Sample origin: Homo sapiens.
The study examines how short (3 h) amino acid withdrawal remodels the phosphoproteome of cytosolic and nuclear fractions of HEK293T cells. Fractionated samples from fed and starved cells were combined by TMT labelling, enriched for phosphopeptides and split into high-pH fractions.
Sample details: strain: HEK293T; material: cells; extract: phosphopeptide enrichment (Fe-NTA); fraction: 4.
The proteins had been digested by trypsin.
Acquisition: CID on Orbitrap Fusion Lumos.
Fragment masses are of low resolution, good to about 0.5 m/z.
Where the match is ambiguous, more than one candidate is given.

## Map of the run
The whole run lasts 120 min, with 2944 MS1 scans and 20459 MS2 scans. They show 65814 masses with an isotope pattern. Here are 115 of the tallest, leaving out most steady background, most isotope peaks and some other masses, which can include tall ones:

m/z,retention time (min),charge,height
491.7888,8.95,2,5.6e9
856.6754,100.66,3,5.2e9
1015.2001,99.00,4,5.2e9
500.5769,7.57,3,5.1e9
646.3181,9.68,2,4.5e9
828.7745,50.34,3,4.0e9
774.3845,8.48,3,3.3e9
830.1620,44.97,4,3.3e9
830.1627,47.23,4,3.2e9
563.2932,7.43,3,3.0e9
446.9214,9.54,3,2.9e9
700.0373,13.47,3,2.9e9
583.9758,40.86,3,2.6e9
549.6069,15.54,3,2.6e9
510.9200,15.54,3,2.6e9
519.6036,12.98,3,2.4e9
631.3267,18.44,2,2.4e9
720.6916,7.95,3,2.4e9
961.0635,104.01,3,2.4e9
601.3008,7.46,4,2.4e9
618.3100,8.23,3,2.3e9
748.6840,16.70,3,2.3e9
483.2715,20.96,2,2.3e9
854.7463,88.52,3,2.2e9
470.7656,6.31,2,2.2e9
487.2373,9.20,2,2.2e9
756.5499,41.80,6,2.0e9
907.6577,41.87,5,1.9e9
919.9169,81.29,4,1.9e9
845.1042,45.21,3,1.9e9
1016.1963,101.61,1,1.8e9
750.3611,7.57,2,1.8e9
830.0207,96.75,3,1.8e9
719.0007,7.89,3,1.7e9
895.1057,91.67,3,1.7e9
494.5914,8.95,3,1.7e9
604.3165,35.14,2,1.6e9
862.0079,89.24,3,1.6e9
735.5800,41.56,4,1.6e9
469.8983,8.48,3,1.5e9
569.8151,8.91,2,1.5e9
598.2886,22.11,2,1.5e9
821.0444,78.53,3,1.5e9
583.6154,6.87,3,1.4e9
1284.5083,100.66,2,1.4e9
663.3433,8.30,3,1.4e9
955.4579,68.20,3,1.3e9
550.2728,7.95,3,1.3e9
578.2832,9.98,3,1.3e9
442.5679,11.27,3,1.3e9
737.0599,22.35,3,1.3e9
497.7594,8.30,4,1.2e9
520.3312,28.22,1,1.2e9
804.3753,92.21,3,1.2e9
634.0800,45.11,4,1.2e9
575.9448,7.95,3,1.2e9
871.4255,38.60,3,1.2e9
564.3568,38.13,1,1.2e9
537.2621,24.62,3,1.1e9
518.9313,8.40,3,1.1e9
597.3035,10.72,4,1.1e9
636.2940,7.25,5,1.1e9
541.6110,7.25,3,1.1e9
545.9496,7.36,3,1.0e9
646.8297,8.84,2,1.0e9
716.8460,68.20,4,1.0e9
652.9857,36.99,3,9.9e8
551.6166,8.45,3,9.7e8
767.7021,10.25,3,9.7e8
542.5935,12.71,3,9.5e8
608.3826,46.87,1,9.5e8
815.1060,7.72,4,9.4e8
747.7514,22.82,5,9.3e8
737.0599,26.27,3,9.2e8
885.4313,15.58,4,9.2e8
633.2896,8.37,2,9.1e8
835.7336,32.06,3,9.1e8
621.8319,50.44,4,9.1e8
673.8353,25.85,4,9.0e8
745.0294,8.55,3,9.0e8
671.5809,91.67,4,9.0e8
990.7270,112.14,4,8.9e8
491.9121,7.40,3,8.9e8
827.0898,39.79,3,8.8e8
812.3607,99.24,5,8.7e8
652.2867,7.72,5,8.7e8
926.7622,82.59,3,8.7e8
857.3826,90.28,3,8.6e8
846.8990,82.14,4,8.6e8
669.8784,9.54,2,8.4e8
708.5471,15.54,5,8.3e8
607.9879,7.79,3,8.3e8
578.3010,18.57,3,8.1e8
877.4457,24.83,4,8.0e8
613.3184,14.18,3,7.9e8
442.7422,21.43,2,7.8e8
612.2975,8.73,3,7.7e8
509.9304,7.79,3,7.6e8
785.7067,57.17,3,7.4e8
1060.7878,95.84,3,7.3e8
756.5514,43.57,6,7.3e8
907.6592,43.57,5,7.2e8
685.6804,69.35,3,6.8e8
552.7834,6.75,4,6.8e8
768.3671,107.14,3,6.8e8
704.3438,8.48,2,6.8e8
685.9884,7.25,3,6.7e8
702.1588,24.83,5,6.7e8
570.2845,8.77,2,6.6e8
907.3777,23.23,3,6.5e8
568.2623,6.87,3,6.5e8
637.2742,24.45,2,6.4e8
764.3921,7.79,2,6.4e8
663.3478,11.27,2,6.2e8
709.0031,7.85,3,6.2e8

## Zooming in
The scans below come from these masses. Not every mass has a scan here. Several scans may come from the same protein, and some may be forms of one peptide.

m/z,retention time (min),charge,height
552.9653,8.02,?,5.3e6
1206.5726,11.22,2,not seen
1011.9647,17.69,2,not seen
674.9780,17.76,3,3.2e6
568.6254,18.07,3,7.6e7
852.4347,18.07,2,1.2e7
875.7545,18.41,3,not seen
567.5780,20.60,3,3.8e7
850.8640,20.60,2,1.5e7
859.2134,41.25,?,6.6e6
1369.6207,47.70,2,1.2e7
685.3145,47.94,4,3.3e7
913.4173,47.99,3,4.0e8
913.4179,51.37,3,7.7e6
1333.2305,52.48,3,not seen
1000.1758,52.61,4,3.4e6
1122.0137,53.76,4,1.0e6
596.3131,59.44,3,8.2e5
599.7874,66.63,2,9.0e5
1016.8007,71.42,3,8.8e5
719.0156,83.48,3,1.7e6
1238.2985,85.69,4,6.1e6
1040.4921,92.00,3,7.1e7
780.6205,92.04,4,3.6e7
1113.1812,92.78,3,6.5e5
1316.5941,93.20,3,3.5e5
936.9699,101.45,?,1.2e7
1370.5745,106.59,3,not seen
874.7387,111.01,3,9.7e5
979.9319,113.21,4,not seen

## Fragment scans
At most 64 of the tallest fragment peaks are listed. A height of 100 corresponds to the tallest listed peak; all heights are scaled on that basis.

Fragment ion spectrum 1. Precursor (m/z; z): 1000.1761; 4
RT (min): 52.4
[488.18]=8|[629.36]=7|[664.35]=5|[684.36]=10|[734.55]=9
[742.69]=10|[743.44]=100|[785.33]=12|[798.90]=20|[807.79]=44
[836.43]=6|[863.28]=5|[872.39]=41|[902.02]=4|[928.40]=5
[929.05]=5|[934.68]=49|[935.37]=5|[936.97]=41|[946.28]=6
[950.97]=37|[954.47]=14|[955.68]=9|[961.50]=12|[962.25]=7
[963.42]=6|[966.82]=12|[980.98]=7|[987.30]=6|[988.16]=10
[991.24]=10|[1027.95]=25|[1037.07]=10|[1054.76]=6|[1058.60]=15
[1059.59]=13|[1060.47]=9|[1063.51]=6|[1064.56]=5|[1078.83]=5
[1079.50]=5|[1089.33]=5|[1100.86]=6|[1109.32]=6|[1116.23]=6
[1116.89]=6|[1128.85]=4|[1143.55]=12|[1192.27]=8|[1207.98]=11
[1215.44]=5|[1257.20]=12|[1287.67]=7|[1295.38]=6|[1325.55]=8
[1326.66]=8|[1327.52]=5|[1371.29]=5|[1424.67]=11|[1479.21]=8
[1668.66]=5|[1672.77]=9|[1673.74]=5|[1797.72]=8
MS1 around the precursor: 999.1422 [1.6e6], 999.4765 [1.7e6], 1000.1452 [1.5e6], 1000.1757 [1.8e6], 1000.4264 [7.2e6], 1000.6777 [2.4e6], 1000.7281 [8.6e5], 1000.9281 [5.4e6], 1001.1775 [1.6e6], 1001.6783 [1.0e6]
Peaks accounted for: 954.47: y7+, 629.36: y10++, 743.44: y12++, 807.79: y13++, 872.39: y14++, 936.97: y15++, 1037.07: y17++, 734.55: y18+++, 1287.67: y21++, 488.18: b2+, 684.36: b4+, 1109.32: b7+, 1295.38: b9+, 1424.67: b10+, 1668.66: b12+, 1797.72: b13+, 1063.51: b16++, 1257.20: b19++, 1479.21: b23++, 1326.66: b10-H3PO4+, 1078.83: b17-H3PO4++, 1143.55: b18-H3PO4++, 1027.95: b15++ or y17-H2O++, 1207.98: b19-H3PO4++ or y30-H2O+++, 1327.52: b10-H3PO4+ iso1
Hits: {"[TMT6plex]-EEPVS[Phospho]EEGEEDEEQEAEEEPMDTSPSGLHSK[TMT6plex]": 0.90}

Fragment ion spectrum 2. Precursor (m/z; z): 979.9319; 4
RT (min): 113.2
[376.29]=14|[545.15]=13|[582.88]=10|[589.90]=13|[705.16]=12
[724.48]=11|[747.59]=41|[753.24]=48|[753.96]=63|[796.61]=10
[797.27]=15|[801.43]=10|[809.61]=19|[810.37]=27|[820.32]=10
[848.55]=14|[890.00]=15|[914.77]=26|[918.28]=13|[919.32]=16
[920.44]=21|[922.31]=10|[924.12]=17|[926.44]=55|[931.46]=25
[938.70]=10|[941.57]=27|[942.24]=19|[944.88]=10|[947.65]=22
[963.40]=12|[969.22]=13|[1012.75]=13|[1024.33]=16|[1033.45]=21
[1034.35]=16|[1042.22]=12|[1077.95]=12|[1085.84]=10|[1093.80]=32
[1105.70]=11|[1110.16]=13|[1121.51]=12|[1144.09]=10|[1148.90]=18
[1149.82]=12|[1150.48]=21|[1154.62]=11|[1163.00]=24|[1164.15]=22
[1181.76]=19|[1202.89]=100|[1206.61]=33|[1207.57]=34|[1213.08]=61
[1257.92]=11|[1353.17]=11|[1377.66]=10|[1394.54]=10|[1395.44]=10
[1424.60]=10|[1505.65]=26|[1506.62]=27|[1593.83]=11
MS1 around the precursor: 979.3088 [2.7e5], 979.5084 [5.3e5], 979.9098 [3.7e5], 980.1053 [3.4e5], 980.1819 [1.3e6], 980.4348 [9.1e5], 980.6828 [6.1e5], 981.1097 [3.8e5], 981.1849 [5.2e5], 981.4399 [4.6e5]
Peaks accounted for: 801.43: y7+, 1505.65: y13+, 753.24: y13++, 1012.75: y17++, 1105.70: y19++, 1163.00: y20++, 545.15: b3+, 918.28: b6+, 1033.45: b7+, 1394.54: b10+, 747.59: b11++, 1093.80: b17++, 1150.48: b18++, 1206.61: b19++, 1034.35: b7+ iso1, 1395.44: b10+ iso1, 1506.62: y13+ iso1
Hits: {"[TMT6plex]-ALMDEEDMDDVVDADEYLIPQQGFFSS[Phospho]PSTSR": 0.55, "[TMT6plex]-ALMDEEDMDDVVDADEYLIPQQGFFS[Phospho]SPSTSR": 0.10, "[TMT6plex]-ALMDEEDMDDVVDADEYLIPQQGFFSSPSTS[Phospho]R": 0.10, "[TMT6plex]-ALMDEEDMDDVVDADEYLIPQQGFFSSPS[Phospho]TSR": 0.10}
Localization is not certain.

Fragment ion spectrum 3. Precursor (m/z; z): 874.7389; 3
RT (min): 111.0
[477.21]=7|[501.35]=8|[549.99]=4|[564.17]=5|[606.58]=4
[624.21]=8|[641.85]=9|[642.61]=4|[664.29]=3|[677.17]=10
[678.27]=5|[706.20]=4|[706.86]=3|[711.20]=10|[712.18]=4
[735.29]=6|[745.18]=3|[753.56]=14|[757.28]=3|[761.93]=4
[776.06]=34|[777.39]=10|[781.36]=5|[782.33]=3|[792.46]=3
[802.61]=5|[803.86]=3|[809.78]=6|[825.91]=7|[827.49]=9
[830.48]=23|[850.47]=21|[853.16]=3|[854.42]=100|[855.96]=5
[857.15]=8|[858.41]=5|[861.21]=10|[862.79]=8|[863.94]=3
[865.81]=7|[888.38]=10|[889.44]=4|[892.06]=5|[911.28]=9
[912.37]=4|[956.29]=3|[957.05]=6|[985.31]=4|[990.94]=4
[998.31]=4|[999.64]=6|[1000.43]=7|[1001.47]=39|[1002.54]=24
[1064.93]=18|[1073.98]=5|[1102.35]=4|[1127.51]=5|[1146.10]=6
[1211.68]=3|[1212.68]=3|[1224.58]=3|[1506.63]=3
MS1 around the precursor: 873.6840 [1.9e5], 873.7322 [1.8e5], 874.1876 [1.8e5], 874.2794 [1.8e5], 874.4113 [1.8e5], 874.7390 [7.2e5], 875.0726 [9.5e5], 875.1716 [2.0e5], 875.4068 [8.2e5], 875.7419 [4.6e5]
Peaks accounted for: 477.21: y4+, 624.21: y5+, 711.20: y6+, 888.38: b6+, 1001.47: b7+, 1211.68: b9+, 641.85: b10++, 827.49: b13++, 892.06: b14++, 757.28: b5-H2O+, 1064.93: b17-H2O++ or b17-NH3++, 712.18: y6+ iso1, 889.44: b6+ iso1, 1002.54: b7+ iso1, 1212.68: b9+ iso1
Hits: {"[TMT6plex]-ELESSLLPLAENQEESFGSS[Phospho]F": 0.45, "[TMT6plex]-ELESSLLPLAENQEESFGS[Phospho]SF": 0.40}
Localization is not certain.

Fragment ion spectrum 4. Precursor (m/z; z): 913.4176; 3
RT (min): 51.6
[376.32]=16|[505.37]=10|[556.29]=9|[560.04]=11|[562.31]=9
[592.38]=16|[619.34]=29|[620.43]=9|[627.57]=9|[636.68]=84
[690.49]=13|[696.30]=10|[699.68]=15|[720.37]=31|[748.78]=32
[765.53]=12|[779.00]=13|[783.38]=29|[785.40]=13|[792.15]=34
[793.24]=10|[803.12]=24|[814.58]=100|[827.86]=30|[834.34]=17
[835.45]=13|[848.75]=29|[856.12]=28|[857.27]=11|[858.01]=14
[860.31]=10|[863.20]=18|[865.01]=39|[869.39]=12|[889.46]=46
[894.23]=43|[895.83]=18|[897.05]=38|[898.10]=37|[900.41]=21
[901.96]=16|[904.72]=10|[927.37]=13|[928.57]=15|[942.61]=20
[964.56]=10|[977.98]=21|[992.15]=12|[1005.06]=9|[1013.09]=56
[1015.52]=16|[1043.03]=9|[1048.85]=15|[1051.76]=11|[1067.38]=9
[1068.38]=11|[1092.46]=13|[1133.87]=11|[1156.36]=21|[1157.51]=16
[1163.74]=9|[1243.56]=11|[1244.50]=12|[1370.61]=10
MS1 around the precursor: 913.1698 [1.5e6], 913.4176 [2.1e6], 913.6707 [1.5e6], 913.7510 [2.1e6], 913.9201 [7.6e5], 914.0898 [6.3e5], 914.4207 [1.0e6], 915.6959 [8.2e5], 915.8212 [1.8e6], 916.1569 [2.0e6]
Peaks accounted for: 376.32: y1+, 505.37: y2+, 562.31: y3+, 619.34: y4+, 834.34: y7+, 636.68: y12++, 792.15: y15++, 863.20: y17++, 1013.09: y21++, 1048.85: y22++, 556.29: b7+, 785.40: b10+, 856.12: b11+, 927.37: b12+, 1243.56: b16+, 928.57: y20-H3PO4++, 1043.03: y23-H3PO4++, 696.30: b9-H2O+, 1067.38: b14-H2O+, 1156.36: b15+ or y11-H2O+, 620.43: y4+ iso1, 857.27: b11+ iso1
Hits: {"[Acetyl]-AASAAAASAAAASAASGS[Phospho]PGPGEGSAGGEK[TMT6plex]": 0.90}

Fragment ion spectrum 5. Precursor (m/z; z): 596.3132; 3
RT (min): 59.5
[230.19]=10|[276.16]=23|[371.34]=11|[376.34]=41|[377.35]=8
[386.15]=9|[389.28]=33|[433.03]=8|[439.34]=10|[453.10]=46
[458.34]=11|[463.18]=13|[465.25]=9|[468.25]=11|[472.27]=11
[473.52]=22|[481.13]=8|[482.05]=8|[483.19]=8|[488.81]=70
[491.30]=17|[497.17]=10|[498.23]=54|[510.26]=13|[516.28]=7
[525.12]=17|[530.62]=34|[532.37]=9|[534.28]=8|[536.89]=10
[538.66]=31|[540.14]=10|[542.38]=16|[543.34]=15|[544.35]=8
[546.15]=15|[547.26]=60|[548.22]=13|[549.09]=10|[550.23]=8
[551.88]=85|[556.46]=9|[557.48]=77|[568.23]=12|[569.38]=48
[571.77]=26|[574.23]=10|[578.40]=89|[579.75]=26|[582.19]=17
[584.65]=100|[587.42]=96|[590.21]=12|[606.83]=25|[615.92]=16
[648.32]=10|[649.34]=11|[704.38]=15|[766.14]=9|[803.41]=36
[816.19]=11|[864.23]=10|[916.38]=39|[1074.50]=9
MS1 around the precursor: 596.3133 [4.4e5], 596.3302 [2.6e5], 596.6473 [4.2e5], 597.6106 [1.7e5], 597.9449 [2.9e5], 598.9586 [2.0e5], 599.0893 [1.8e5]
Peaks accounted for: 371.34: y3+, 472.27: y4+, 569.38: y5+, 864.23: y7+, 433.03: y7++, 468.25: y8++, 615.92: y11++, 458.34: b2+, 557.48: b3+, 649.34: b10-H2O++
Hits: {"[TMT6plex]-IDVPPTANT[Phospho]PTPVR": 0.50, "[TMT6plex]-IDVPPT[Phospho]ANTPTPVR": 0.45}
Localization is not certain.

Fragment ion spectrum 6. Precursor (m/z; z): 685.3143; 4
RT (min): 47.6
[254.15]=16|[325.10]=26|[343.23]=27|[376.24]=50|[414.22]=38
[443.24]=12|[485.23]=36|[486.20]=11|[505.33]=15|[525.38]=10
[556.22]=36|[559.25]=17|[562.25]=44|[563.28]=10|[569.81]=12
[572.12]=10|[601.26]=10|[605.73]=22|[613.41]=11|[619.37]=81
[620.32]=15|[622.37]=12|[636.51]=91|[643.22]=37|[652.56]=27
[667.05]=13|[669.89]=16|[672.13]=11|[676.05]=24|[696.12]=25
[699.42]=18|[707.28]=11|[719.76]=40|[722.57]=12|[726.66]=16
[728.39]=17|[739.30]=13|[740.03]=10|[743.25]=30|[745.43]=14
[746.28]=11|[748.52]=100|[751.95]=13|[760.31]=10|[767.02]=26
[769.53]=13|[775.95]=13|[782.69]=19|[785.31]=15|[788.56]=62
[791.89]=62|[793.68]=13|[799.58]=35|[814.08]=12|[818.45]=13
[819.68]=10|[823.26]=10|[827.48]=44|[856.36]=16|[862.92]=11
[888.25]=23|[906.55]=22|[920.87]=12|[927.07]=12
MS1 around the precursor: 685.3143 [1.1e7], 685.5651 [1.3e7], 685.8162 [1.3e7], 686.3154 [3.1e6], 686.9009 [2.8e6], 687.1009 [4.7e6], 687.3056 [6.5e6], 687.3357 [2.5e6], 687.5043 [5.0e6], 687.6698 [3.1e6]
The same neutral mass as scan 4, at another charge, but 4 min earlier. Recurring here: scan 4's b11+, y1+, y2+, y3+, y4+, y12++, y15++ and y17++.
Peaks accounted for: 376.24: y1+, 505.33: y2+, 562.25: y3+, 619.37: y4+, 636.51: y12++, 719.76: y13++, 748.52: y14++, 791.89: y15++, 827.48: y16++, 862.92: y17++, 906.55: y18++, 343.23: b4+, 414.22: b5+, 485.23: b6+, 556.22: b7+, 643.22: b8+, 785.31: b10+, 856.36: b11+, 622.37: b16++, 325.10: b4-H2O+, 486.20: b6+ iso1, 563.28: y3+ iso1, 620.32: y4+ iso1
Hits: {"[Acetyl]-AASAAAASAAAASAASGS[Phospho]PGPGEGSAGGEK[TMT6plex]": 0.85, "[Acetyl]-AASAAAASAAAAS[Phospho]AASGSPGPGEGSAGGEK[TMT6plex]": 0.05}
Localization is not certain.

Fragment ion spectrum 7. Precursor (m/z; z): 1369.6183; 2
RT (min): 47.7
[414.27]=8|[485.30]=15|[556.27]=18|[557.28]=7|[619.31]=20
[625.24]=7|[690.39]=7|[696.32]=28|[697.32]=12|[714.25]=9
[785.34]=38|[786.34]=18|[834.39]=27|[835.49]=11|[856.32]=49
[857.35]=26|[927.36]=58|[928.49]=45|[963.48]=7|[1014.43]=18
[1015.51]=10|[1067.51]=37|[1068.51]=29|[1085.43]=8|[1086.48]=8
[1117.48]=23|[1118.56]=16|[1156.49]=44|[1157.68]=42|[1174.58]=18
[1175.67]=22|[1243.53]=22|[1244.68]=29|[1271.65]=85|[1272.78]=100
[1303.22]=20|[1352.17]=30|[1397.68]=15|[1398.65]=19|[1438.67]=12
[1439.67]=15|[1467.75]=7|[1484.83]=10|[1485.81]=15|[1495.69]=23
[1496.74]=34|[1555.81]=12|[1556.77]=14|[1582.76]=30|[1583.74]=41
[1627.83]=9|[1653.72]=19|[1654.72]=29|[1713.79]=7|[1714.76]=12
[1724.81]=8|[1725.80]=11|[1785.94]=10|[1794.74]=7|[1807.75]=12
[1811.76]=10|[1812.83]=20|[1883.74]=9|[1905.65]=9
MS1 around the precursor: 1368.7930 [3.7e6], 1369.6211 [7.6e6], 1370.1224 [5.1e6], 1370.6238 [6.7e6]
The same neutral mass as scan 6, in a different charge state and at about the same time. Recurring here: that scan's b5+, b6+, b7+, b10+, b11+ and y4+.
Peaks accounted for: 619.31: y4+, 690.39: y5+, 834.39: y7+, 963.48: y8+, 1117.48: y10+, 1174.58: y11+, 1271.65: y12+, 1438.67: y13+, 1495.69: y14+, 1582.76: y15+, 1653.72: y16+, 1724.81: y17+, 1811.76: y18+, 414.27: b5+, 485.30: b6+, 556.27: b7+, 714.25: b9+, 785.34: b10+, 856.32: b11+, 927.36: b12+, 1014.43: b13+, 1085.43: b14+, 1156.49: b15+, 1243.53: b16+, 1467.75: b18+, 1397.68: y14-H3PO4+, 1555.81: y16-H3PO4+, 1713.79: y18-H3PO4+, 1794.74: y18-NH3+, 625.24: b8-H2O+, 696.32: b9-H2O+, 1067.51: b14-H2O+, 557.28: b7+ iso1, 697.32: b9-H2O+ iso1, 786.34: b10+ iso1, 835.49: y7+ iso1, 857.35: b11+ iso1, 1015.51: b13+ iso1, 1068.51: b14-H2O+ iso1, 1118.56: y10+ iso1
Hits: {"[Acetyl]-AASAAAASAAAASAASGS[Phospho]PGPGEGSAGGEK[TMT6plex]": 0.99}

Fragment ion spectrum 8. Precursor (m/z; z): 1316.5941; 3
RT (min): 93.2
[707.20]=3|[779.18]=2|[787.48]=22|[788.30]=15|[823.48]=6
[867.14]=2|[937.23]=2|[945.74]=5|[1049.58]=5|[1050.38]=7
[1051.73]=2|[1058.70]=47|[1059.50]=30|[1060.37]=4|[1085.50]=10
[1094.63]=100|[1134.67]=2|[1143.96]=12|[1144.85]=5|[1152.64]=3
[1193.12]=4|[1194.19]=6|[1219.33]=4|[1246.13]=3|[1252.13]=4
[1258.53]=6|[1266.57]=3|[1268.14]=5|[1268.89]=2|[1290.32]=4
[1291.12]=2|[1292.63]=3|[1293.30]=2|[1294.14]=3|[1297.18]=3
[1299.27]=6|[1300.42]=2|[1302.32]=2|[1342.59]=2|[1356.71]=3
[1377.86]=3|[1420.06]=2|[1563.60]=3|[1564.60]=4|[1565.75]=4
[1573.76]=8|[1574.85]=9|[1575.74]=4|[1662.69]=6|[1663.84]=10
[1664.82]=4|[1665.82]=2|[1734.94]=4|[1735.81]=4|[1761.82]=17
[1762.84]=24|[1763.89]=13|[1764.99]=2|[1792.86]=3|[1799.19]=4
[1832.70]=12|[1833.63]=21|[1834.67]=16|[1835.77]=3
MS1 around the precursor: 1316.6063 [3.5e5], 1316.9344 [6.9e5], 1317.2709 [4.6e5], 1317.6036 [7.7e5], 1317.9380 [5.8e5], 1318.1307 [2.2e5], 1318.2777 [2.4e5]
Peaks accounted for: 707.20: y6+, 937.23: y8+, 1050.38: y9+, 1573.76: y16+, 787.48: y16++, 1193.12: y25++, 1342.59: y28++, 1662.69: b14+, 1761.82: b15+, 1152.64: b21++, 1564.60: b14-H3PO4+, 1663.84: b15-H3PO4+, 1734.94: b16-H3PO4+, 1058.70: y22++ or b19++, 1143.96: y24++ or b21-H2O++, 1832.70: y19+ or b16+, 1574.85: y16+ iso1, 1735.81: b16-H3PO4+ iso1
Hits: {"[TMT6plex]-LAS[Phospho]PSGS[Phospho]TSSGLEVVAPEGTSAPGGGPGTLDDSATIC[Carbamidomethyl]R": 0.15, "[TMT6plex]-LAS[Phospho]PSGSTSS[Phospho]GLEVVAPEGTSAPGGGPGTLDDSATIC[Carbamidomethyl]R": 0.15, "[TMT6plex]-LAS[Phospho]PSGSTS[Phospho]SGLEVVAPEGTSAPGGGPGTLDDSATIC[Carbamidomethyl]R": 0.10, "[TMT6plex]-LAS[Phospho]PS[Phospho]GSTSSGLEVVAPEGTSAPGGGPGTLDDSATIC[Carbamidomethyl]R": 0.10}
Localization is not certain.

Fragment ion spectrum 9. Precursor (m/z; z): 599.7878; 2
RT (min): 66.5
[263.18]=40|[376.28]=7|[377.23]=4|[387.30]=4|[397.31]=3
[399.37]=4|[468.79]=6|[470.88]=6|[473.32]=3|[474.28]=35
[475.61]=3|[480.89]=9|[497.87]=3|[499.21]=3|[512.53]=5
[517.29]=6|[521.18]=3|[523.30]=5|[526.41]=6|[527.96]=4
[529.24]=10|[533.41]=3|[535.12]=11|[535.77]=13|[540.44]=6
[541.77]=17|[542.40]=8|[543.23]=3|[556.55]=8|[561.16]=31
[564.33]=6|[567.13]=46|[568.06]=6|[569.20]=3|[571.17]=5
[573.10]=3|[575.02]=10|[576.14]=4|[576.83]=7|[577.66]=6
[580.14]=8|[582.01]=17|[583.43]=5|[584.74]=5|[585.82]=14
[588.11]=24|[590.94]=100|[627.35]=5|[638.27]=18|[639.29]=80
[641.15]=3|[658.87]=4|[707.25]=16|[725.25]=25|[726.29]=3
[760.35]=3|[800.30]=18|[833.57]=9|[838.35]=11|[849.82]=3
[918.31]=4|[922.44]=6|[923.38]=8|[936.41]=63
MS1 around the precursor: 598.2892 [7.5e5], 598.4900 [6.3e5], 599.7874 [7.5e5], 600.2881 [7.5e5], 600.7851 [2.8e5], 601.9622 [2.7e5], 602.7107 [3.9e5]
Peaks accounted for: 263.18: y2+, 474.28: y4+, 561.16: y5+, 397.31: b1+, 567.13: b3+, 638.27: b4+, 725.25: b5+, 936.41: b7+, 540.44: b4-H3PO4+, 627.35: b5-H3PO4+, 707.25: b5-H2O+, 838.35: b7-H3PO4+, 918.31: b7-H2O+, 590.94: precursor-H2O++, 568.06: b3+ iso1, 726.29: b5+ iso1
Hits: {"[TMT6plex]-S[Phospho]IGASPNPF": 0.98}

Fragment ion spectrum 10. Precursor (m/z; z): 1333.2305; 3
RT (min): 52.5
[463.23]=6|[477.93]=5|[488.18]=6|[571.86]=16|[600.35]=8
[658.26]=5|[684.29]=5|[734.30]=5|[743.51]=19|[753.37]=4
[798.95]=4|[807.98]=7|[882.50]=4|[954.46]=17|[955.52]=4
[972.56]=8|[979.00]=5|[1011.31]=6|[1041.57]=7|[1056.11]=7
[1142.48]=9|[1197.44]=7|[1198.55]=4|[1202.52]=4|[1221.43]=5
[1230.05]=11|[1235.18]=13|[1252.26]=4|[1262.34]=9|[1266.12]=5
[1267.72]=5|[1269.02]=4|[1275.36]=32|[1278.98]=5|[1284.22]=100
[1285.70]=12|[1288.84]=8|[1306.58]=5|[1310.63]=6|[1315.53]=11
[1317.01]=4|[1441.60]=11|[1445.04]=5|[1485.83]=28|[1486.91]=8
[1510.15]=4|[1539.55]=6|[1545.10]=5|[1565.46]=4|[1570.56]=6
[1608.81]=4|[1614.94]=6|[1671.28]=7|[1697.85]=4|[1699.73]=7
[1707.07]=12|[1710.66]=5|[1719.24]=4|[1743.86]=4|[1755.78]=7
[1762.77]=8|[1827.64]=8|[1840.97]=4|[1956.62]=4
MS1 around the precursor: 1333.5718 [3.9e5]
Same neutral mass as scan 1, in a different charge state and at about the same time. Recurring here: scan 1's b2+, b4+, y7+, y12++ and y13++.
Peaks accounted for: 463.23: y2+, 600.35: y3+, 954.46: y7+, 477.93: y7++, 1041.57: y8+, 1142.48: y9+, 571.86: y9++, 1485.83: y12+, 743.51: y12++, 807.98: y13++, 1743.86: y14+, 972.56: y16++, 1230.05: y20++, 1445.04: y24++, 1755.78: y29++, 488.18: b2+, 684.29: b4+, 1539.55: b11+, 1608.81: y27-H3PO4++, 882.50: b6-H3PO4+, 1197.44: b9-H3PO4+, 1441.60: b11-H3PO4+, 1570.56: b12-H3PO4+, 1827.64: b14-H3PO4+, 979.00: b15-H3PO4++, 1719.24: b29-H3PO4++, 1762.77: b30-H3PO4++, 1707.07: y28++ or y29-H3PO4++, 955.52: y7+ iso1, 1198.55: b9-H3PO4+ iso1, 1486.91: y12+ iso1
Hits: {"[TMT6plex]-EEPVS[Phospho]EEGEEDEEQEAEEEPMDTSPSGLHSK[TMT6plex]": 0.99}

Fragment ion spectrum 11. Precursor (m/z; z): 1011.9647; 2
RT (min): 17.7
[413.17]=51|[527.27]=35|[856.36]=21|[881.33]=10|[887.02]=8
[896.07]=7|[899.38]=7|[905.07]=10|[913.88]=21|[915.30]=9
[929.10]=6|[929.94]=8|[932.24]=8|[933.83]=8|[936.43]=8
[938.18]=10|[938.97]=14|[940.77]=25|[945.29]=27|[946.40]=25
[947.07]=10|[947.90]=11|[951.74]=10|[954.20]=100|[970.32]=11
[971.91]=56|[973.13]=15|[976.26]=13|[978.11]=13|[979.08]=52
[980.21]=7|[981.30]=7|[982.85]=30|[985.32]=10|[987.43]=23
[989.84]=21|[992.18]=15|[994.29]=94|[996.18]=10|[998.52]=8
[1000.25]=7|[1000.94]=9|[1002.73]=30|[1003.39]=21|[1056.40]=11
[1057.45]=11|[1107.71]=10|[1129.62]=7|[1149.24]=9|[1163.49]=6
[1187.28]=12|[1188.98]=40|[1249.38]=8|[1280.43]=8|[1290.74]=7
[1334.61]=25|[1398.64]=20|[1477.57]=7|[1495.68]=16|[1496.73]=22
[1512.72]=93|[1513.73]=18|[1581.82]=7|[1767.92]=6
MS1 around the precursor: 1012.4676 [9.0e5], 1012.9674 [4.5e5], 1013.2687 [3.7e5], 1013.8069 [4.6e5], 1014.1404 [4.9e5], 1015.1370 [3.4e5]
Peaks accounted for: 527.27: y5+, 856.36: y8+, 1056.40: y10+, 1512.72: y14+, 1496.73: b11+, 1581.82: y15-H3PO4+, 413.17: b2-H3PO4+, 1398.64: b11-H3PO4+ or y13-NH3+, 1495.68: b12-H3PO4+ or y14-NH3+, 1002.73: precursor-H2O++, 1513.73: y14+ iso1
Hits: {"[TMT6plex]-NS[Phospho]PNNMSLSNQPGTPR": 0.90}

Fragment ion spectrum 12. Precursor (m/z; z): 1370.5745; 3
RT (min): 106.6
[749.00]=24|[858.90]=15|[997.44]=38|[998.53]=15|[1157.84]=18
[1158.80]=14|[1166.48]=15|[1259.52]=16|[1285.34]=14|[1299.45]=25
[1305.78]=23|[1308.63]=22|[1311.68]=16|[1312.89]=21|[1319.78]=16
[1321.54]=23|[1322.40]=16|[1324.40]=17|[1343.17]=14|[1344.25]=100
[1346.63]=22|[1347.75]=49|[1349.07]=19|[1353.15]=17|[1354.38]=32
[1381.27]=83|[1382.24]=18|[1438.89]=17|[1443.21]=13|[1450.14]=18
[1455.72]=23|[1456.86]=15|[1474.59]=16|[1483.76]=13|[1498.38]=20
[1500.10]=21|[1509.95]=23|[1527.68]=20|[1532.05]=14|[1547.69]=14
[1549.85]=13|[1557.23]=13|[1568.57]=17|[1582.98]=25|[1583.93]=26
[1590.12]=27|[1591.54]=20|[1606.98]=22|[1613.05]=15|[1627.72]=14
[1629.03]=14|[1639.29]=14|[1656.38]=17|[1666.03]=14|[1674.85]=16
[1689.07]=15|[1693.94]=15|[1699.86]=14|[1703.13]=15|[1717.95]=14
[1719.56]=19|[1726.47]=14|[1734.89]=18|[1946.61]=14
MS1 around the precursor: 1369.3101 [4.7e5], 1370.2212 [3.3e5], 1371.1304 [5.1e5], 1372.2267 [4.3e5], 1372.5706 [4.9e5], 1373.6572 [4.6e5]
Peaks accounted for: 997.44: y9+, 1549.85: y13+, 1299.45: b9+, 1557.23: b24++, 1726.47: b27++, 1734.89: b28-H3PO4++, 998.53: y9+ iso1
Hits: {"[TMT6plex]-DNPAFS[Phospho]MLNDSDDDVIYGS[Phospho]DYEEMPLQN[Deamidated]GQAIR": 0.50, "[TMT6plex]-HC[Carbamidomethyl]ETFVDVC[Carbamidomethyl]PQMPC[Carbamidomethyl]LNGGTC[Carbamidomethyl]AVAS[Phospho]NMPDGFIC[Carbamidomethyl]R": 0.15}

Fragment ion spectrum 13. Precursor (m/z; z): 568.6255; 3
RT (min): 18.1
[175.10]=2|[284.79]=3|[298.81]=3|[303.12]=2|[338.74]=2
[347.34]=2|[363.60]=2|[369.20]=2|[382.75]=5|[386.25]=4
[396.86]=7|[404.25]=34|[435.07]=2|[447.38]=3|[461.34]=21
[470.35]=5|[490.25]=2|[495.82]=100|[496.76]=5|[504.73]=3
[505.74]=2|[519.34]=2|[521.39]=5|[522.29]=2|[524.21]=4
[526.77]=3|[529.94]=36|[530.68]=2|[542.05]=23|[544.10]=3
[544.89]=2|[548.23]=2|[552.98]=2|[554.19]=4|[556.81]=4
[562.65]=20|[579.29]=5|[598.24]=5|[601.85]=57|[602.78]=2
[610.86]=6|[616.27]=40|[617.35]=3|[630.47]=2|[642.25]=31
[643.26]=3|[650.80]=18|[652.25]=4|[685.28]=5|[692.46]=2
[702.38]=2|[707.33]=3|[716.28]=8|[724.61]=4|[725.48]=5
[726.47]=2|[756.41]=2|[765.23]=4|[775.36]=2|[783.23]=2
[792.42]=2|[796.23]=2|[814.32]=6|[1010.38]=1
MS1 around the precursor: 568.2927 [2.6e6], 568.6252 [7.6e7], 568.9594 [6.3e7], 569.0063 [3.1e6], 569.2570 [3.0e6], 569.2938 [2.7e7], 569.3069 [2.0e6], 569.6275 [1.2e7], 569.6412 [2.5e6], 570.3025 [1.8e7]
Peaks accounted for: 175.10: y1+, 404.25: y3+, 616.27: y5+, 396.86: b5++, 461.34: b6++, 598.24: y5-H2O+, 685.28: y6-H3PO4+, 814.32: y7-H3PO4+, 1010.38: y9-H3PO4+, 610.86: y11-H3PO4++, 495.82: b7-H3PO4++, 601.85: b9-H3PO4++, 652.25: b10-H3PO4++, 716.28: b11-H3PO4++, 642.25: b9-H2O++ or b9-NH3++, 650.80: b9++ or y11-H2O++, 617.35: y5+ iso1
Hits: {"[TMT6plex]-RPLPVES[Phospho]PDTQR": 0.99}

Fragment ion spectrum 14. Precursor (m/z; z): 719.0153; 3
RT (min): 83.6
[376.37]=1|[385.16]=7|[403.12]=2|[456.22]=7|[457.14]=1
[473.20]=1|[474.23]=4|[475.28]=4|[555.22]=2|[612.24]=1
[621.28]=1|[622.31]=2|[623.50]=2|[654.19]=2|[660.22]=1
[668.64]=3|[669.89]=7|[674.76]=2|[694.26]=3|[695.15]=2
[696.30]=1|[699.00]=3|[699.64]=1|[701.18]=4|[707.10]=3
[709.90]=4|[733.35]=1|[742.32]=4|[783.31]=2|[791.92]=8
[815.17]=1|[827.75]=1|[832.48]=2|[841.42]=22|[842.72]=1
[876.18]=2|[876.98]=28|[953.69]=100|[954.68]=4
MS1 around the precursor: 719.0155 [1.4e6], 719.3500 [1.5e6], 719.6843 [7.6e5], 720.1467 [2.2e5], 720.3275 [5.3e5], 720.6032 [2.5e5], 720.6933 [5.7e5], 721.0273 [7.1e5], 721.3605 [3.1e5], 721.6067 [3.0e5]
Peaks accounted for: 403.12: y4+, 474.23: y5+, 742.32: b13++, 791.92: b14++, 841.42: b15++, 385.16: y4-H2O+, 456.22: y5-H2O+, 457.14: y5-H2O+ iso1
Hits: {"[TMT6plex]-LAS[Phospho]PSGSTSSGLEVVAPEGT": 0.30, "[TMT6plex]-LASPSGS[Phospho]TSSGLEVVAPEGT": 0.10, "[TMT6plex]-LASPSGSTS[Phospho]SGLEVVAPEGT": 0.05, "[TMT6plex]-LASPSGSTSS[Phospho]GLEVVAPEGT": 0.05}
Localization is not certain.

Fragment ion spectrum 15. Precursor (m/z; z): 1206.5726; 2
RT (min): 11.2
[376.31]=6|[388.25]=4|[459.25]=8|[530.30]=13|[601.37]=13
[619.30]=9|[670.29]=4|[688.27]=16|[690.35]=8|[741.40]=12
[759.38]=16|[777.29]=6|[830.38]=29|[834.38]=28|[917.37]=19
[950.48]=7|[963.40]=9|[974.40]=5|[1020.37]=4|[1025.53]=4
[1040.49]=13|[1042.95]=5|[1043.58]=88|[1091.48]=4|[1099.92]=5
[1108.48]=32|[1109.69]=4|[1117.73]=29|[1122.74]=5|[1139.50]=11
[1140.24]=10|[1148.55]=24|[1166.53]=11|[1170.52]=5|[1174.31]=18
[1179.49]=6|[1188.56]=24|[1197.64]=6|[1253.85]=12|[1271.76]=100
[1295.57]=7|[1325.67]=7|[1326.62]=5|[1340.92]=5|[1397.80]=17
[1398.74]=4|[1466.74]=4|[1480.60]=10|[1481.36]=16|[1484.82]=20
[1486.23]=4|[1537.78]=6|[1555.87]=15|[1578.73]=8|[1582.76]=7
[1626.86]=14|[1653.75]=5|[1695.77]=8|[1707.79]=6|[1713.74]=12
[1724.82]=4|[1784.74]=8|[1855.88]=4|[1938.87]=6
Compared with scan 7, this peptide measures about 326.09 Da lighter. Recurring here: that scan's y7+, y8+, y10+, y11+, y12+, y15+, y16+ and y17+. Moved by the same mass: scan 7's b9+ to 388.25 (b2+ here), b10+ to 459.25 (b3+ here), b11+ to 530.30 (b4+ here), b12+ to 601.37 (b5+ here), b13+ to 688.27 (b6+ here).
Peaks accounted for: 376.31: y1+, 619.30: y4+, 690.35: y5+, 777.29: y6+, 834.38: y7+, 963.40: y8+, 1020.37: y9+, 1117.73: y10+, 1174.31: y11+, 1271.76: y12+, 1582.76: y15+, 1653.75: y16+, 1724.82: y17+, 388.25: b2+, 459.25: b3+, 530.30: b4+, 601.37: b5+, 688.27: b6+, 759.38: b7+, 830.38: b8+, 917.37: b9+, 974.40: b10+, 1295.57: b13+, 1578.73: b16+, 1397.80: y14-H3PO4+, 1484.82: y15-H3PO4+, 1555.87: y16-H3PO4+, 1626.86: y17-H3PO4+, 1707.79: y17-NH3+, 1713.74: y18-H3PO4+, 1784.74: y19-H3PO4+, 1855.88: y20-H3PO4+, 670.29: b6-H2O+, 741.40: b7-H2O+, 1043.58: b11-H3PO4+, 1197.64: b13-H3PO4+, 1480.60: b16-H3PO4+, 1537.78: b17-H3PO4+, 1695.77: b19-H3PO4+, 1938.87: b22-H3PO4+, 1398.74: y14-H3PO4+ iso1
Hits: {"[TMT6plex]-SAAAASAASGS[Phospho]PGPGEGSAGGEK[TMT6plex]": 0.99}

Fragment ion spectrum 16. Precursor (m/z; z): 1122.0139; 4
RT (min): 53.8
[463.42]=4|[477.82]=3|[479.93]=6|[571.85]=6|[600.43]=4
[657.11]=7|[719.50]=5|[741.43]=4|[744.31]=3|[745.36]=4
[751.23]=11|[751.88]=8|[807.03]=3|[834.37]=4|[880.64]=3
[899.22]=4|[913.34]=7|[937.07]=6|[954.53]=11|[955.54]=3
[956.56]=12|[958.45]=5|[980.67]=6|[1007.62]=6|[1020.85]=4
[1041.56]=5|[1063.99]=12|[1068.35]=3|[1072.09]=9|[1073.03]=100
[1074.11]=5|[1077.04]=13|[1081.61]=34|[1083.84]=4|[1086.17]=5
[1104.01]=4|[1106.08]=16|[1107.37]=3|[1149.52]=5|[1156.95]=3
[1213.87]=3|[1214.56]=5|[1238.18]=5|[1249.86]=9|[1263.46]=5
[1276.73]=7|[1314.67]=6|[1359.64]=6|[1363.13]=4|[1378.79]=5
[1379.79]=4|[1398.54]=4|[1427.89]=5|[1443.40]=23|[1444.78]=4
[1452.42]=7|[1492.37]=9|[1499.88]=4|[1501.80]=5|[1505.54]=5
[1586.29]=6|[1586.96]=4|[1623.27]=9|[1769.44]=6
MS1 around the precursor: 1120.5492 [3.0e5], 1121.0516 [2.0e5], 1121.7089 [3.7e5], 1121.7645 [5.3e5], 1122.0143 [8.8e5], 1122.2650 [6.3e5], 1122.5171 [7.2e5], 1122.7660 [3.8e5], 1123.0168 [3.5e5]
Peaks accounted for: 463.42: y2+, 600.43: y3+, 954.53: y7+, 477.82: y7++, 1041.56: y8+, 571.85: y9++, 1501.80: y12+, 751.23: y12++, 980.67: y16++, 1238.18: y20++, 958.45: b4+, 479.93: b4++, 1363.13: b19++, 1427.89: b20++, 1492.37: b21++, 741.43: b9-H3PO4++, 834.37: b11-H3PO4++, 899.22: b12-H3PO4++, 956.56: b13-H3PO4++, 1149.52: b16-H3PO4++, 1249.86: b18-H3PO4++, 1378.79: b20-H3PO4++, 1443.40: b21-H3PO4++, 955.54: y7+ iso1
Hits: {"[TMT6plex]-IK[TMT6plex]EEPVS[Phospho]EEGEEDEEQEAEEEPM[Oxidation]DTSPSGLHSK[TMT6plex] as its M+1 isotope": 0.98}

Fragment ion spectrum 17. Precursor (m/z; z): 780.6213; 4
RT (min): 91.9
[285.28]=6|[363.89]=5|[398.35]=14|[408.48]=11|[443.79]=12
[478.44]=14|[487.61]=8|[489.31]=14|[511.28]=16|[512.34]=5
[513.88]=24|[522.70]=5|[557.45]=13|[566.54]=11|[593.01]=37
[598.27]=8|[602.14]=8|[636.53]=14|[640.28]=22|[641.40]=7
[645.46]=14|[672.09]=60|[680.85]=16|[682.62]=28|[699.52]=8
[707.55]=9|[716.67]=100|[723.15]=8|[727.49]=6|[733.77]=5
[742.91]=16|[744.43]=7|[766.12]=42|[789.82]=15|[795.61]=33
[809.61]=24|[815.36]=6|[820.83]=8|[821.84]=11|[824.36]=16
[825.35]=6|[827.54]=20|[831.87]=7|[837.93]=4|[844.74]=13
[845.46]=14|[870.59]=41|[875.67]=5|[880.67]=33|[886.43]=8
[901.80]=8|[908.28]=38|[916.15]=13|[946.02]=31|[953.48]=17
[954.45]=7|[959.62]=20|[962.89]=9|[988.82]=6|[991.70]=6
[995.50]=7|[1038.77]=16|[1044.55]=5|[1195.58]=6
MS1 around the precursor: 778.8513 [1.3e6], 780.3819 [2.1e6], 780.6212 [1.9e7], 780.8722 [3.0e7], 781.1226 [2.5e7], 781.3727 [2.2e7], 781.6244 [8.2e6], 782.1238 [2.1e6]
Peaks accounted for: 511.28: y4+, 640.28: y5+, 824.36: y7+, 953.48: y8+, 1195.58: y12+, 598.27: y12++, 682.62: y14++, 766.12: y15++, 809.61: y16++, 844.74: y17++, 880.67: y18++, 916.15: y19++, 959.62: y20++, 1038.77: y22++, 489.31: b3+, 744.43: b6+, 815.36: b7+, 886.43: b8+, 1044.55: b10+, 680.85: b14++, 795.61: b17++, 962.89: b20++, 991.70: b21++, 831.87: y18-H3PO4++, 946.02: y21-H3PO4++, 742.91: b16-H2O++, 645.46: b13++ or a5+, 512.34: y4+ iso1, 641.40: y5+ iso1, 825.35: y7+ iso1, 954.45: y8+ iso1
Hits: {"[TMT6plex]-STAPSAAASASASAAASS[Phospho]PAGGGAEALELLEH": 0.90, "[TMT6plex]-STAPSAAASASASAAAS[Phospho]SPAGGGAEALELLEH": 0.10}
Localization is not certain.

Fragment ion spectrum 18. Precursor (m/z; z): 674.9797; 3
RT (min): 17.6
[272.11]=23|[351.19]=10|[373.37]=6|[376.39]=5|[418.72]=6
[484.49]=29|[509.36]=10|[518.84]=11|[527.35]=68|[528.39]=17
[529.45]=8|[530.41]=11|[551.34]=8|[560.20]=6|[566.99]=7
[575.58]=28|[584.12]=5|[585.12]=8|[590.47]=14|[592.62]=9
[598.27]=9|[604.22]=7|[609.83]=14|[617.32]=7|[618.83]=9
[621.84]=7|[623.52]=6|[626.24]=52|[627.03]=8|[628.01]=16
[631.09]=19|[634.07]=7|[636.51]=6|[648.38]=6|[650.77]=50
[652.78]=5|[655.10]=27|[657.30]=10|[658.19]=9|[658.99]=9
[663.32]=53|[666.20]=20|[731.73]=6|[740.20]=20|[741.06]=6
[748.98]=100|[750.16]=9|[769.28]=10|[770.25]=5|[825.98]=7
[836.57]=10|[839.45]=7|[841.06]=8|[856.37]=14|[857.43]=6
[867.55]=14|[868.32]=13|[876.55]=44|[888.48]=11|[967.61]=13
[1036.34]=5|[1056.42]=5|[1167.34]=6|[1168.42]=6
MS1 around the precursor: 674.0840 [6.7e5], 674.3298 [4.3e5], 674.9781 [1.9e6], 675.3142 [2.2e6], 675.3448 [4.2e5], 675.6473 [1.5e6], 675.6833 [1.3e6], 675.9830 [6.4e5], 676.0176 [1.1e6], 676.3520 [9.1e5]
The same neutral mass as scan 11, in a different charge state and at about the same time. Shared peaks include scan 11's y5+, y8+ and y10+.
Peaks accounted for: 272.11: y2+, 373.37: y3+, 527.35: y5+, 655.10: y6+, 769.28: y7+, 856.37: y8+, 1056.42: y10+, 1167.34: b8+, 584.12: b8++, 628.01: b9++, 748.98: b11++, 825.98: b13++, 876.55: b14++, 839.45: y8-NH3+, 1036.34: b7-H2O+, 618.83: b9-H2O++, 867.55: b14-H2O++, 528.39: y5+ iso1, 770.25: y7+ iso1, 857.43: y8+ iso1
Hits: {"[TMT6plex]-NS[Phospho]PNNMSLSNQPGTPR": 0.98}

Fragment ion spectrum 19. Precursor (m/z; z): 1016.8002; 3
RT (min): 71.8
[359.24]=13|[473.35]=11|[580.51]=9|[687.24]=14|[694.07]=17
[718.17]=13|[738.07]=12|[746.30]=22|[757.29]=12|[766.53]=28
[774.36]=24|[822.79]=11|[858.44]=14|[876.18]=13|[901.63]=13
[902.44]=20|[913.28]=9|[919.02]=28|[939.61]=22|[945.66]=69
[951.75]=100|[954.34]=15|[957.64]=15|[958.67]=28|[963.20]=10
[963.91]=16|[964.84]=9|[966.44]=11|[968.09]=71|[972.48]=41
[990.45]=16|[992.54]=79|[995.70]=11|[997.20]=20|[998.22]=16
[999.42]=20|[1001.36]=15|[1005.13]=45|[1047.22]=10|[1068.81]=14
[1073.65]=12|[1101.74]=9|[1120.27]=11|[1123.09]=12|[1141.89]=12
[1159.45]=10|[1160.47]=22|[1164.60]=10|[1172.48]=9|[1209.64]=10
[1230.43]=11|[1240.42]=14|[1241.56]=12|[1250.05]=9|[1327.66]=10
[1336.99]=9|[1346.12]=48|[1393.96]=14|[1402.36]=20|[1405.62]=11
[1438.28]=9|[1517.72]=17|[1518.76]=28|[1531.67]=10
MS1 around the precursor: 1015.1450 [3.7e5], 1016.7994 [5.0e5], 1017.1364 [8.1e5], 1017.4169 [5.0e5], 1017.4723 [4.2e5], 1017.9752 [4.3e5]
Peaks accounted for: 687.24: y6+, 774.36: y7+, 1073.65: y10+, 738.07: y13++, 1531.67: y14+, 766.53: y14++, 945.66: y18++, 1159.45: b9+, 1517.72: b13+, 1402.36: b25++, 939.61: b17-H3PO4++, 1172.48: b21-H2O++, 359.24: y3+ or b1+, 822.79: y15++ or b15-H2O++, 1240.42: y11+ or b23-H3PO4++
Hits: {"[TMT6plex]-ESADENGNLSSALGSM[Oxidation]S[Phospho]PTTSSQILAR": 0.80, "[TMT6plex]-ESADENGNLSSALGS[Phospho]M[Oxidation]SPTTSSQILAR": 0.15}
Localization is not certain.

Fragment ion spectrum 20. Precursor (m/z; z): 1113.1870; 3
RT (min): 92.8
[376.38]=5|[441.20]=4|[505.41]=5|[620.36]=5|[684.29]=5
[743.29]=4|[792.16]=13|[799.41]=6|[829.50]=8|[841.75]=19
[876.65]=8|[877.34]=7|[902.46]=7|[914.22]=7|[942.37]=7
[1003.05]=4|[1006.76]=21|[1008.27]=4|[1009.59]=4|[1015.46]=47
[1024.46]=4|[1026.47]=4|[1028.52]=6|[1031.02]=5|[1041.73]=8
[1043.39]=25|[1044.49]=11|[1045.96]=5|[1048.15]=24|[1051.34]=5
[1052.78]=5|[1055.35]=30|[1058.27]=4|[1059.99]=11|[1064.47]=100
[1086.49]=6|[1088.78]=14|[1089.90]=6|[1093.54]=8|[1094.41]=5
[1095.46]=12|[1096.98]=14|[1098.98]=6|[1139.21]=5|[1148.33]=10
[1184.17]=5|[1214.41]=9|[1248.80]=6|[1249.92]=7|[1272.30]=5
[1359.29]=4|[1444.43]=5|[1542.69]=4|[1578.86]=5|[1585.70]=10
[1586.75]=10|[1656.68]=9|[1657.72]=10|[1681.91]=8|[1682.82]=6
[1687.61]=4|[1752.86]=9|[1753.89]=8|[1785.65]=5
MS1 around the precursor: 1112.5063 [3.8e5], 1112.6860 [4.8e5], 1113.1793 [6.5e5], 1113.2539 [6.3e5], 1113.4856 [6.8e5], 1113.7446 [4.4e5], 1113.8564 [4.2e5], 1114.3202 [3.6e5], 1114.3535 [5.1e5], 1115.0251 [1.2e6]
Peaks accounted for: 1043.39: y12+, 1585.70: y18+, 1656.68: y19+, 829.50: b7+, 1681.91: b15+, 1752.86: b16+, 1148.33: b22++, 1359.29: b28++, 1086.49: b10-H3PO4+, 876.65: b17-H3PO4++, 1009.59: b19-H2O++, 1059.99: b20-H2O++, 1098.98: b22-H3PO4++, 1139.21: b22-H2O++, 1044.49: y12+ iso1, 1586.75: y18+ iso1, 1657.72: y19+ iso1, 1682.82: b15+ iso1, 1753.89: b16+ iso1
Hits: {"[TMT6plex]-LASPSGSTS[Phospho]SGLEVVAPEGTSAPGGGPGTLDDSA": 0.15, "[TMT6plex]-LAS[Phospho]PSGSTSSGLEVVAPEGTSAPGGGPGTLDDSA": 0.15, "[TMT6plex]-LASPSGSTSS[Phospho]GLEVVAPEGTSAPGGGPGTLDDSA": 0.10, "[TMT6plex]-LASPSGST[Phospho]SSGLEVVAPEGTSAPGGGPGTLDDSA": 0.10}
Localization is not certain.

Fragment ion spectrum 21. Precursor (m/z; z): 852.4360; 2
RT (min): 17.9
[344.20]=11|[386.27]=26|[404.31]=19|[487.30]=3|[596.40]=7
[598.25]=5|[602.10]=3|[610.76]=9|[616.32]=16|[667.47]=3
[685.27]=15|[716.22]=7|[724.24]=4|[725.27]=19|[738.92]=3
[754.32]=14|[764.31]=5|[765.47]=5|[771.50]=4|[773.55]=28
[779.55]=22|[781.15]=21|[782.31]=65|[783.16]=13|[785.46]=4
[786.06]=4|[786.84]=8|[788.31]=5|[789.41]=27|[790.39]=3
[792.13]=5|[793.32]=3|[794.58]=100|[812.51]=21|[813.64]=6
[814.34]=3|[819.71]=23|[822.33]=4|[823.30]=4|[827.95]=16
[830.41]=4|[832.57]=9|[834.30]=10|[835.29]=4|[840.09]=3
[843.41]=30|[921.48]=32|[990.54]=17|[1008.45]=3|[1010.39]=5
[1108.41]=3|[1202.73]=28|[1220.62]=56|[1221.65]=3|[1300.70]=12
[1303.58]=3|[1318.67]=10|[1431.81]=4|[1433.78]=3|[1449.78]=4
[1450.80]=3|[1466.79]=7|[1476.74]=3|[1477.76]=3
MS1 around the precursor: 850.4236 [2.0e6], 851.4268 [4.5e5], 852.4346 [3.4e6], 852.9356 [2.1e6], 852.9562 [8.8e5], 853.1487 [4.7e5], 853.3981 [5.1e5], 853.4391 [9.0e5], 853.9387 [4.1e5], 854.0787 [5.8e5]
Peaks accounted for: 404.31: y3+, 616.32: y5+, 1108.41: y9+, 1318.67: y11+, 386.27: b1+, 596.40: b3+, 921.48: b6+, 1300.70: b9+, 598.25: y5-H2O+, 685.27: y6-H3PO4+, 814.34: y7-H3PO4+, 1010.39: y9-H3PO4+, 1220.62: y11-H3PO4+, 990.54: b7-H3PO4+, 1202.73: b9-H3PO4+, 1303.58: b10-H3PO4+, 1431.81: b11-H3PO4+, 843.41: precursor-H2O++
Hits: {"[TMT6plex]-RPLPVES[Phospho]PDTQR": 0.99}

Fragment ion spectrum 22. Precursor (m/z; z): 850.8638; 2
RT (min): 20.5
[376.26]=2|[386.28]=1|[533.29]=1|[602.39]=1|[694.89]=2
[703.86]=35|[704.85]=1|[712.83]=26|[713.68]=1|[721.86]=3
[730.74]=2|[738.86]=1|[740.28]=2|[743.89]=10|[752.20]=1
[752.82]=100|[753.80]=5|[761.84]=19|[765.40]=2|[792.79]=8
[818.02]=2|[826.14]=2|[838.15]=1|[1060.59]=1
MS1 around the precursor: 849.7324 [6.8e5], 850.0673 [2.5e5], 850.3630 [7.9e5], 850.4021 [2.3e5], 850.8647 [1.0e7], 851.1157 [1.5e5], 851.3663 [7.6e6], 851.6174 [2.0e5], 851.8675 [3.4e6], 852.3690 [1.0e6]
Peaks accounted for: 376.26: y1+, 740.28: y4-H3PO4+, 602.39: b3-H3PO4+, 765.40: b4-H3PO4+, 1060.59: b6-H3PO4+
Hits: {"[TMT6plex]-RFS[Phospho]YS[Phospho]QS[Phospho]K[TMT6plex]": 0.85}

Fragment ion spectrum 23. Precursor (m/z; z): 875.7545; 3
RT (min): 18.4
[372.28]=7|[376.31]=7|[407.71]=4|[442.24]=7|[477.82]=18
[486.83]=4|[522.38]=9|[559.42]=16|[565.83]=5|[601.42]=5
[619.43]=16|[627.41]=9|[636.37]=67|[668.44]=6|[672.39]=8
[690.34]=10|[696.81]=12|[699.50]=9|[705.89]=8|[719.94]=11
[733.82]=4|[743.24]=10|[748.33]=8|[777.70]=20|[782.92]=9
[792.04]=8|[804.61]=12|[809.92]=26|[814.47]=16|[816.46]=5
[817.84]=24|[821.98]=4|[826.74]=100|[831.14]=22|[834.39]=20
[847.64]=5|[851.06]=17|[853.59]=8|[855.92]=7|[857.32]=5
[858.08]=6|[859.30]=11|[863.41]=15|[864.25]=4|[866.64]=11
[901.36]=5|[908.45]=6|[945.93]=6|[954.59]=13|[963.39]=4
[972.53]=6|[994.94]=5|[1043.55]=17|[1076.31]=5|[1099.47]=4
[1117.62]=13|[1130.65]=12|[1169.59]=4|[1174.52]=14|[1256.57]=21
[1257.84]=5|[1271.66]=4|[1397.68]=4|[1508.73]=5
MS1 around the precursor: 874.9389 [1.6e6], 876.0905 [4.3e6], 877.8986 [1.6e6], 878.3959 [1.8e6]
Relative to scan 15, the neutral mass is about 213.11 Da heavier. Recurring here: scan 15's y1+, y4+, y5+, y7+, y8+, y10+, y11+ and y12+. Moved by the same mass: that scan's b3+ to 672.39 (b6+ here), b5+ to 814.47 (b8+ here), b6+ to 901.36 (b9+ here), b7+ to 972.53 (b10+ here), b8+ to 1043.55 (b11+ here).
Peaks accounted for: 376.31: y1+, 619.43: y4+, 690.34: y5+, 834.39: y7+, 963.39: y8+, 1117.62: y10+, 559.42: y10++, 1174.52: y11+, 1271.66: y12+, 636.37: y12++, 719.94: y13++, 748.33: y14++, 792.04: y15++, 372.28: b2+, 672.39: b6+, 814.47: b8+, 901.36: b9+, 972.53: b10+, 1043.55: b11+, 1130.65: b12+, 1508.73: b16+, 816.46: y7-H2O+, 1099.47: y10-H2O+, 1397.68: y14-H3PO4+, 699.50: y14-H3PO4++, 857.32: y18-H3PO4++, 954.59: b10-H2O+, 1169.59: b13-H2O+, 1256.57: b14-H3PO4+, 705.89: b16-H3PO4++, 847.64: b19-H3PO4++, 994.94: b22-H2O++, 743.24: b7+ or y15-H3PO4++, 782.92: b18-H3PO4++ or y15-H2O++
Hits: {"[TMT6plex]-AAASAAAASAASGS[Phospho]PGPGEGSAGGEK[TMT6plex]": 0.99}

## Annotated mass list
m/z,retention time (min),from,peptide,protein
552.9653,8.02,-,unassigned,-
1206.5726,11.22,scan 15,[TMT6plex]-SAAAASAASGS[Phospho]PGPGEGSAGGEK[TMT6plex],TRIM28
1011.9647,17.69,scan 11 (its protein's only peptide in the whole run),[TMT6plex]-NS[Phospho]PNNMSLSNQPGTPR,SSBP2 (rests on one peptide)
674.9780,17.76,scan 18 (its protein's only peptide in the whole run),[TMT6plex]-NS[Phospho]PNNMSLSNQPGTPR,SSBP2 (rests on one peptide)
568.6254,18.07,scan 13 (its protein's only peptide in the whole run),[TMT6plex]-RPLPVES[Phospho]PDTQR,KLF3 (rests on one peptide)
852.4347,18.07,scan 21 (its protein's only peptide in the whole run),[TMT6plex]-RPLPVES[Phospho]PDTQR,KLF3 (rests on one peptide)
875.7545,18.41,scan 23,[TMT6plex]-AAASAAAASAASGS[Phospho]PGPGEGSAGGEK[TMT6plex],TRIM28
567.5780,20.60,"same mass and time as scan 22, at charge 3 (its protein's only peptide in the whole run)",[TMT6plex]-RFS[Phospho]YS[Phospho]QS[Phospho]K[TMT6plex],SRSF12 (rests on one peptide)
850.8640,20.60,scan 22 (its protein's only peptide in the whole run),[TMT6plex]-RFS[Phospho]YS[Phospho]QS[Phospho]K[TMT6plex],SRSF12 (rests on one peptide)
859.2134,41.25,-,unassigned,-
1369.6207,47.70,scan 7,[Acetyl]-AASAAAASAAAASAASGS[Phospho]PGPGEGSAGGEK[TMT6plex],TRIM28
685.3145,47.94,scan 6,[Acetyl]-AASAAAASAAAASAASGS[Phospho]PGPGEGSAGGEK[TMT6plex] (site uncertain),TRIM28
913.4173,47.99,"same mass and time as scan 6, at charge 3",[Acetyl]-AASAAAASAAAASAASGS[Phospho]PGPGEGSAGGEK[TMT6plex] (site uncertain),TRIM28
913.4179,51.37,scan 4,[Acetyl]-AASAAAASAAAASAASGS[Phospho]PGPGEGSAGGEK[TMT6plex],TRIM28
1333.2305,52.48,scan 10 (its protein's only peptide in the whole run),[TMT6plex]-EEPVS[Phospho]EEGEEDEEQEAEEEPMDTSPSGLHSK[TMT6plex],POLR3E (rests on one peptide)
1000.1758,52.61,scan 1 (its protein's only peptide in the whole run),[TMT6plex]-EEPVS[Phospho]EEGEEDEEQEAEEEPMDTSPSGLHSK[TMT6plex],POLR3E (rests on one peptide)
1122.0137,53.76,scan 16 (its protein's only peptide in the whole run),[TMT6plex]-IK[TMT6plex]EEPVS[Phospho]EEGEEDEEQEAEEEPM[Oxidation]DTSPSGLHSK[TMT6plex] as its M+1 isotope,POLR3E (rests on one peptide)
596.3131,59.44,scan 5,[TMT6plex]-IDVPPTANT[Phospho]PTPVR (site uncertain),AGAP1
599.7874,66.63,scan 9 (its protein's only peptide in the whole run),[TMT6plex]-S[Phospho]IGASPNPF,POLA1 (rests on one peptide)
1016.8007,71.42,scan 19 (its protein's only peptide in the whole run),[TMT6plex]-ESADENGNLSSALGSM[Oxidation]S[Phospho]PTTSSQILAR (site uncertain),HEY1 (rests on one peptide)
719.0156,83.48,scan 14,[TMT6plex]-LAS[Phospho]PSGSTSSGLEVVAPEGT (only a guess),"TRIM28, if the peptide is right"
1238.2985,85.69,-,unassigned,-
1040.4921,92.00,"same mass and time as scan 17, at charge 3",[TMT6plex]-STAPSAAASASASAAASS[Phospho]PAGGGAEALELLEH (site uncertain),TRIM28
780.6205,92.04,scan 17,[TMT6plex]-STAPSAAASASASAAASS[Phospho]PAGGGAEALELLEH (site uncertain),TRIM28
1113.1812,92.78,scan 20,[TMT6plex]-LASPSGSTS[Phospho]SGLEVVAPEGTSAPGGGPGTLDDSA (only a guess),"TRIM28, if the peptide is right"
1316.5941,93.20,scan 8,[TMT6plex]-LAS[Phospho]PSGS[Phospho]TSSGLEVVAPEGTSAPGGGPGTLDDSATIC[Carbamidomethyl]R (only a guess),"TRIM28, if the peptide is right"
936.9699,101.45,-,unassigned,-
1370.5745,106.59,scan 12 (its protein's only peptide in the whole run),[TMT6plex]-DNPAFS[Phospho]MLNDSDDDVIYGS[Phospho]DYEEMPLQN[Deamidated]GQAIR (only a guess),"TMEM181, if the peptide is right (rests on one peptide)"
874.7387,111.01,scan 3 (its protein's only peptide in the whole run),[TMT6plex]-ELESSLLPLAENQEESFGSS[Phospho]F (site uncertain),CCDC66 (rests on one peptide)
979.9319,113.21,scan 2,[TMT6plex]-ALMDEEDMDDVVDADEYLIPQQGFFSS[Phospho]PSTSR (site uncertain),EGFR

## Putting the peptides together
- Scans 1, 10 and 16: 2 peptides of DNA-directed RNA polymerase III subunit RPC5 (POLR3E, Q9NVU0). These scans cover residues 497-529 of its 708 residues.
- Scans 4, 6, 7, 15, 17 and 23: 4 peptides of Transcription intermediary factor 1-beta (TRIM28, Q13263). These scans cover residues 2-31 and 33-64 of its 835 residues. Scans 8, 14 and 20 may belong here too.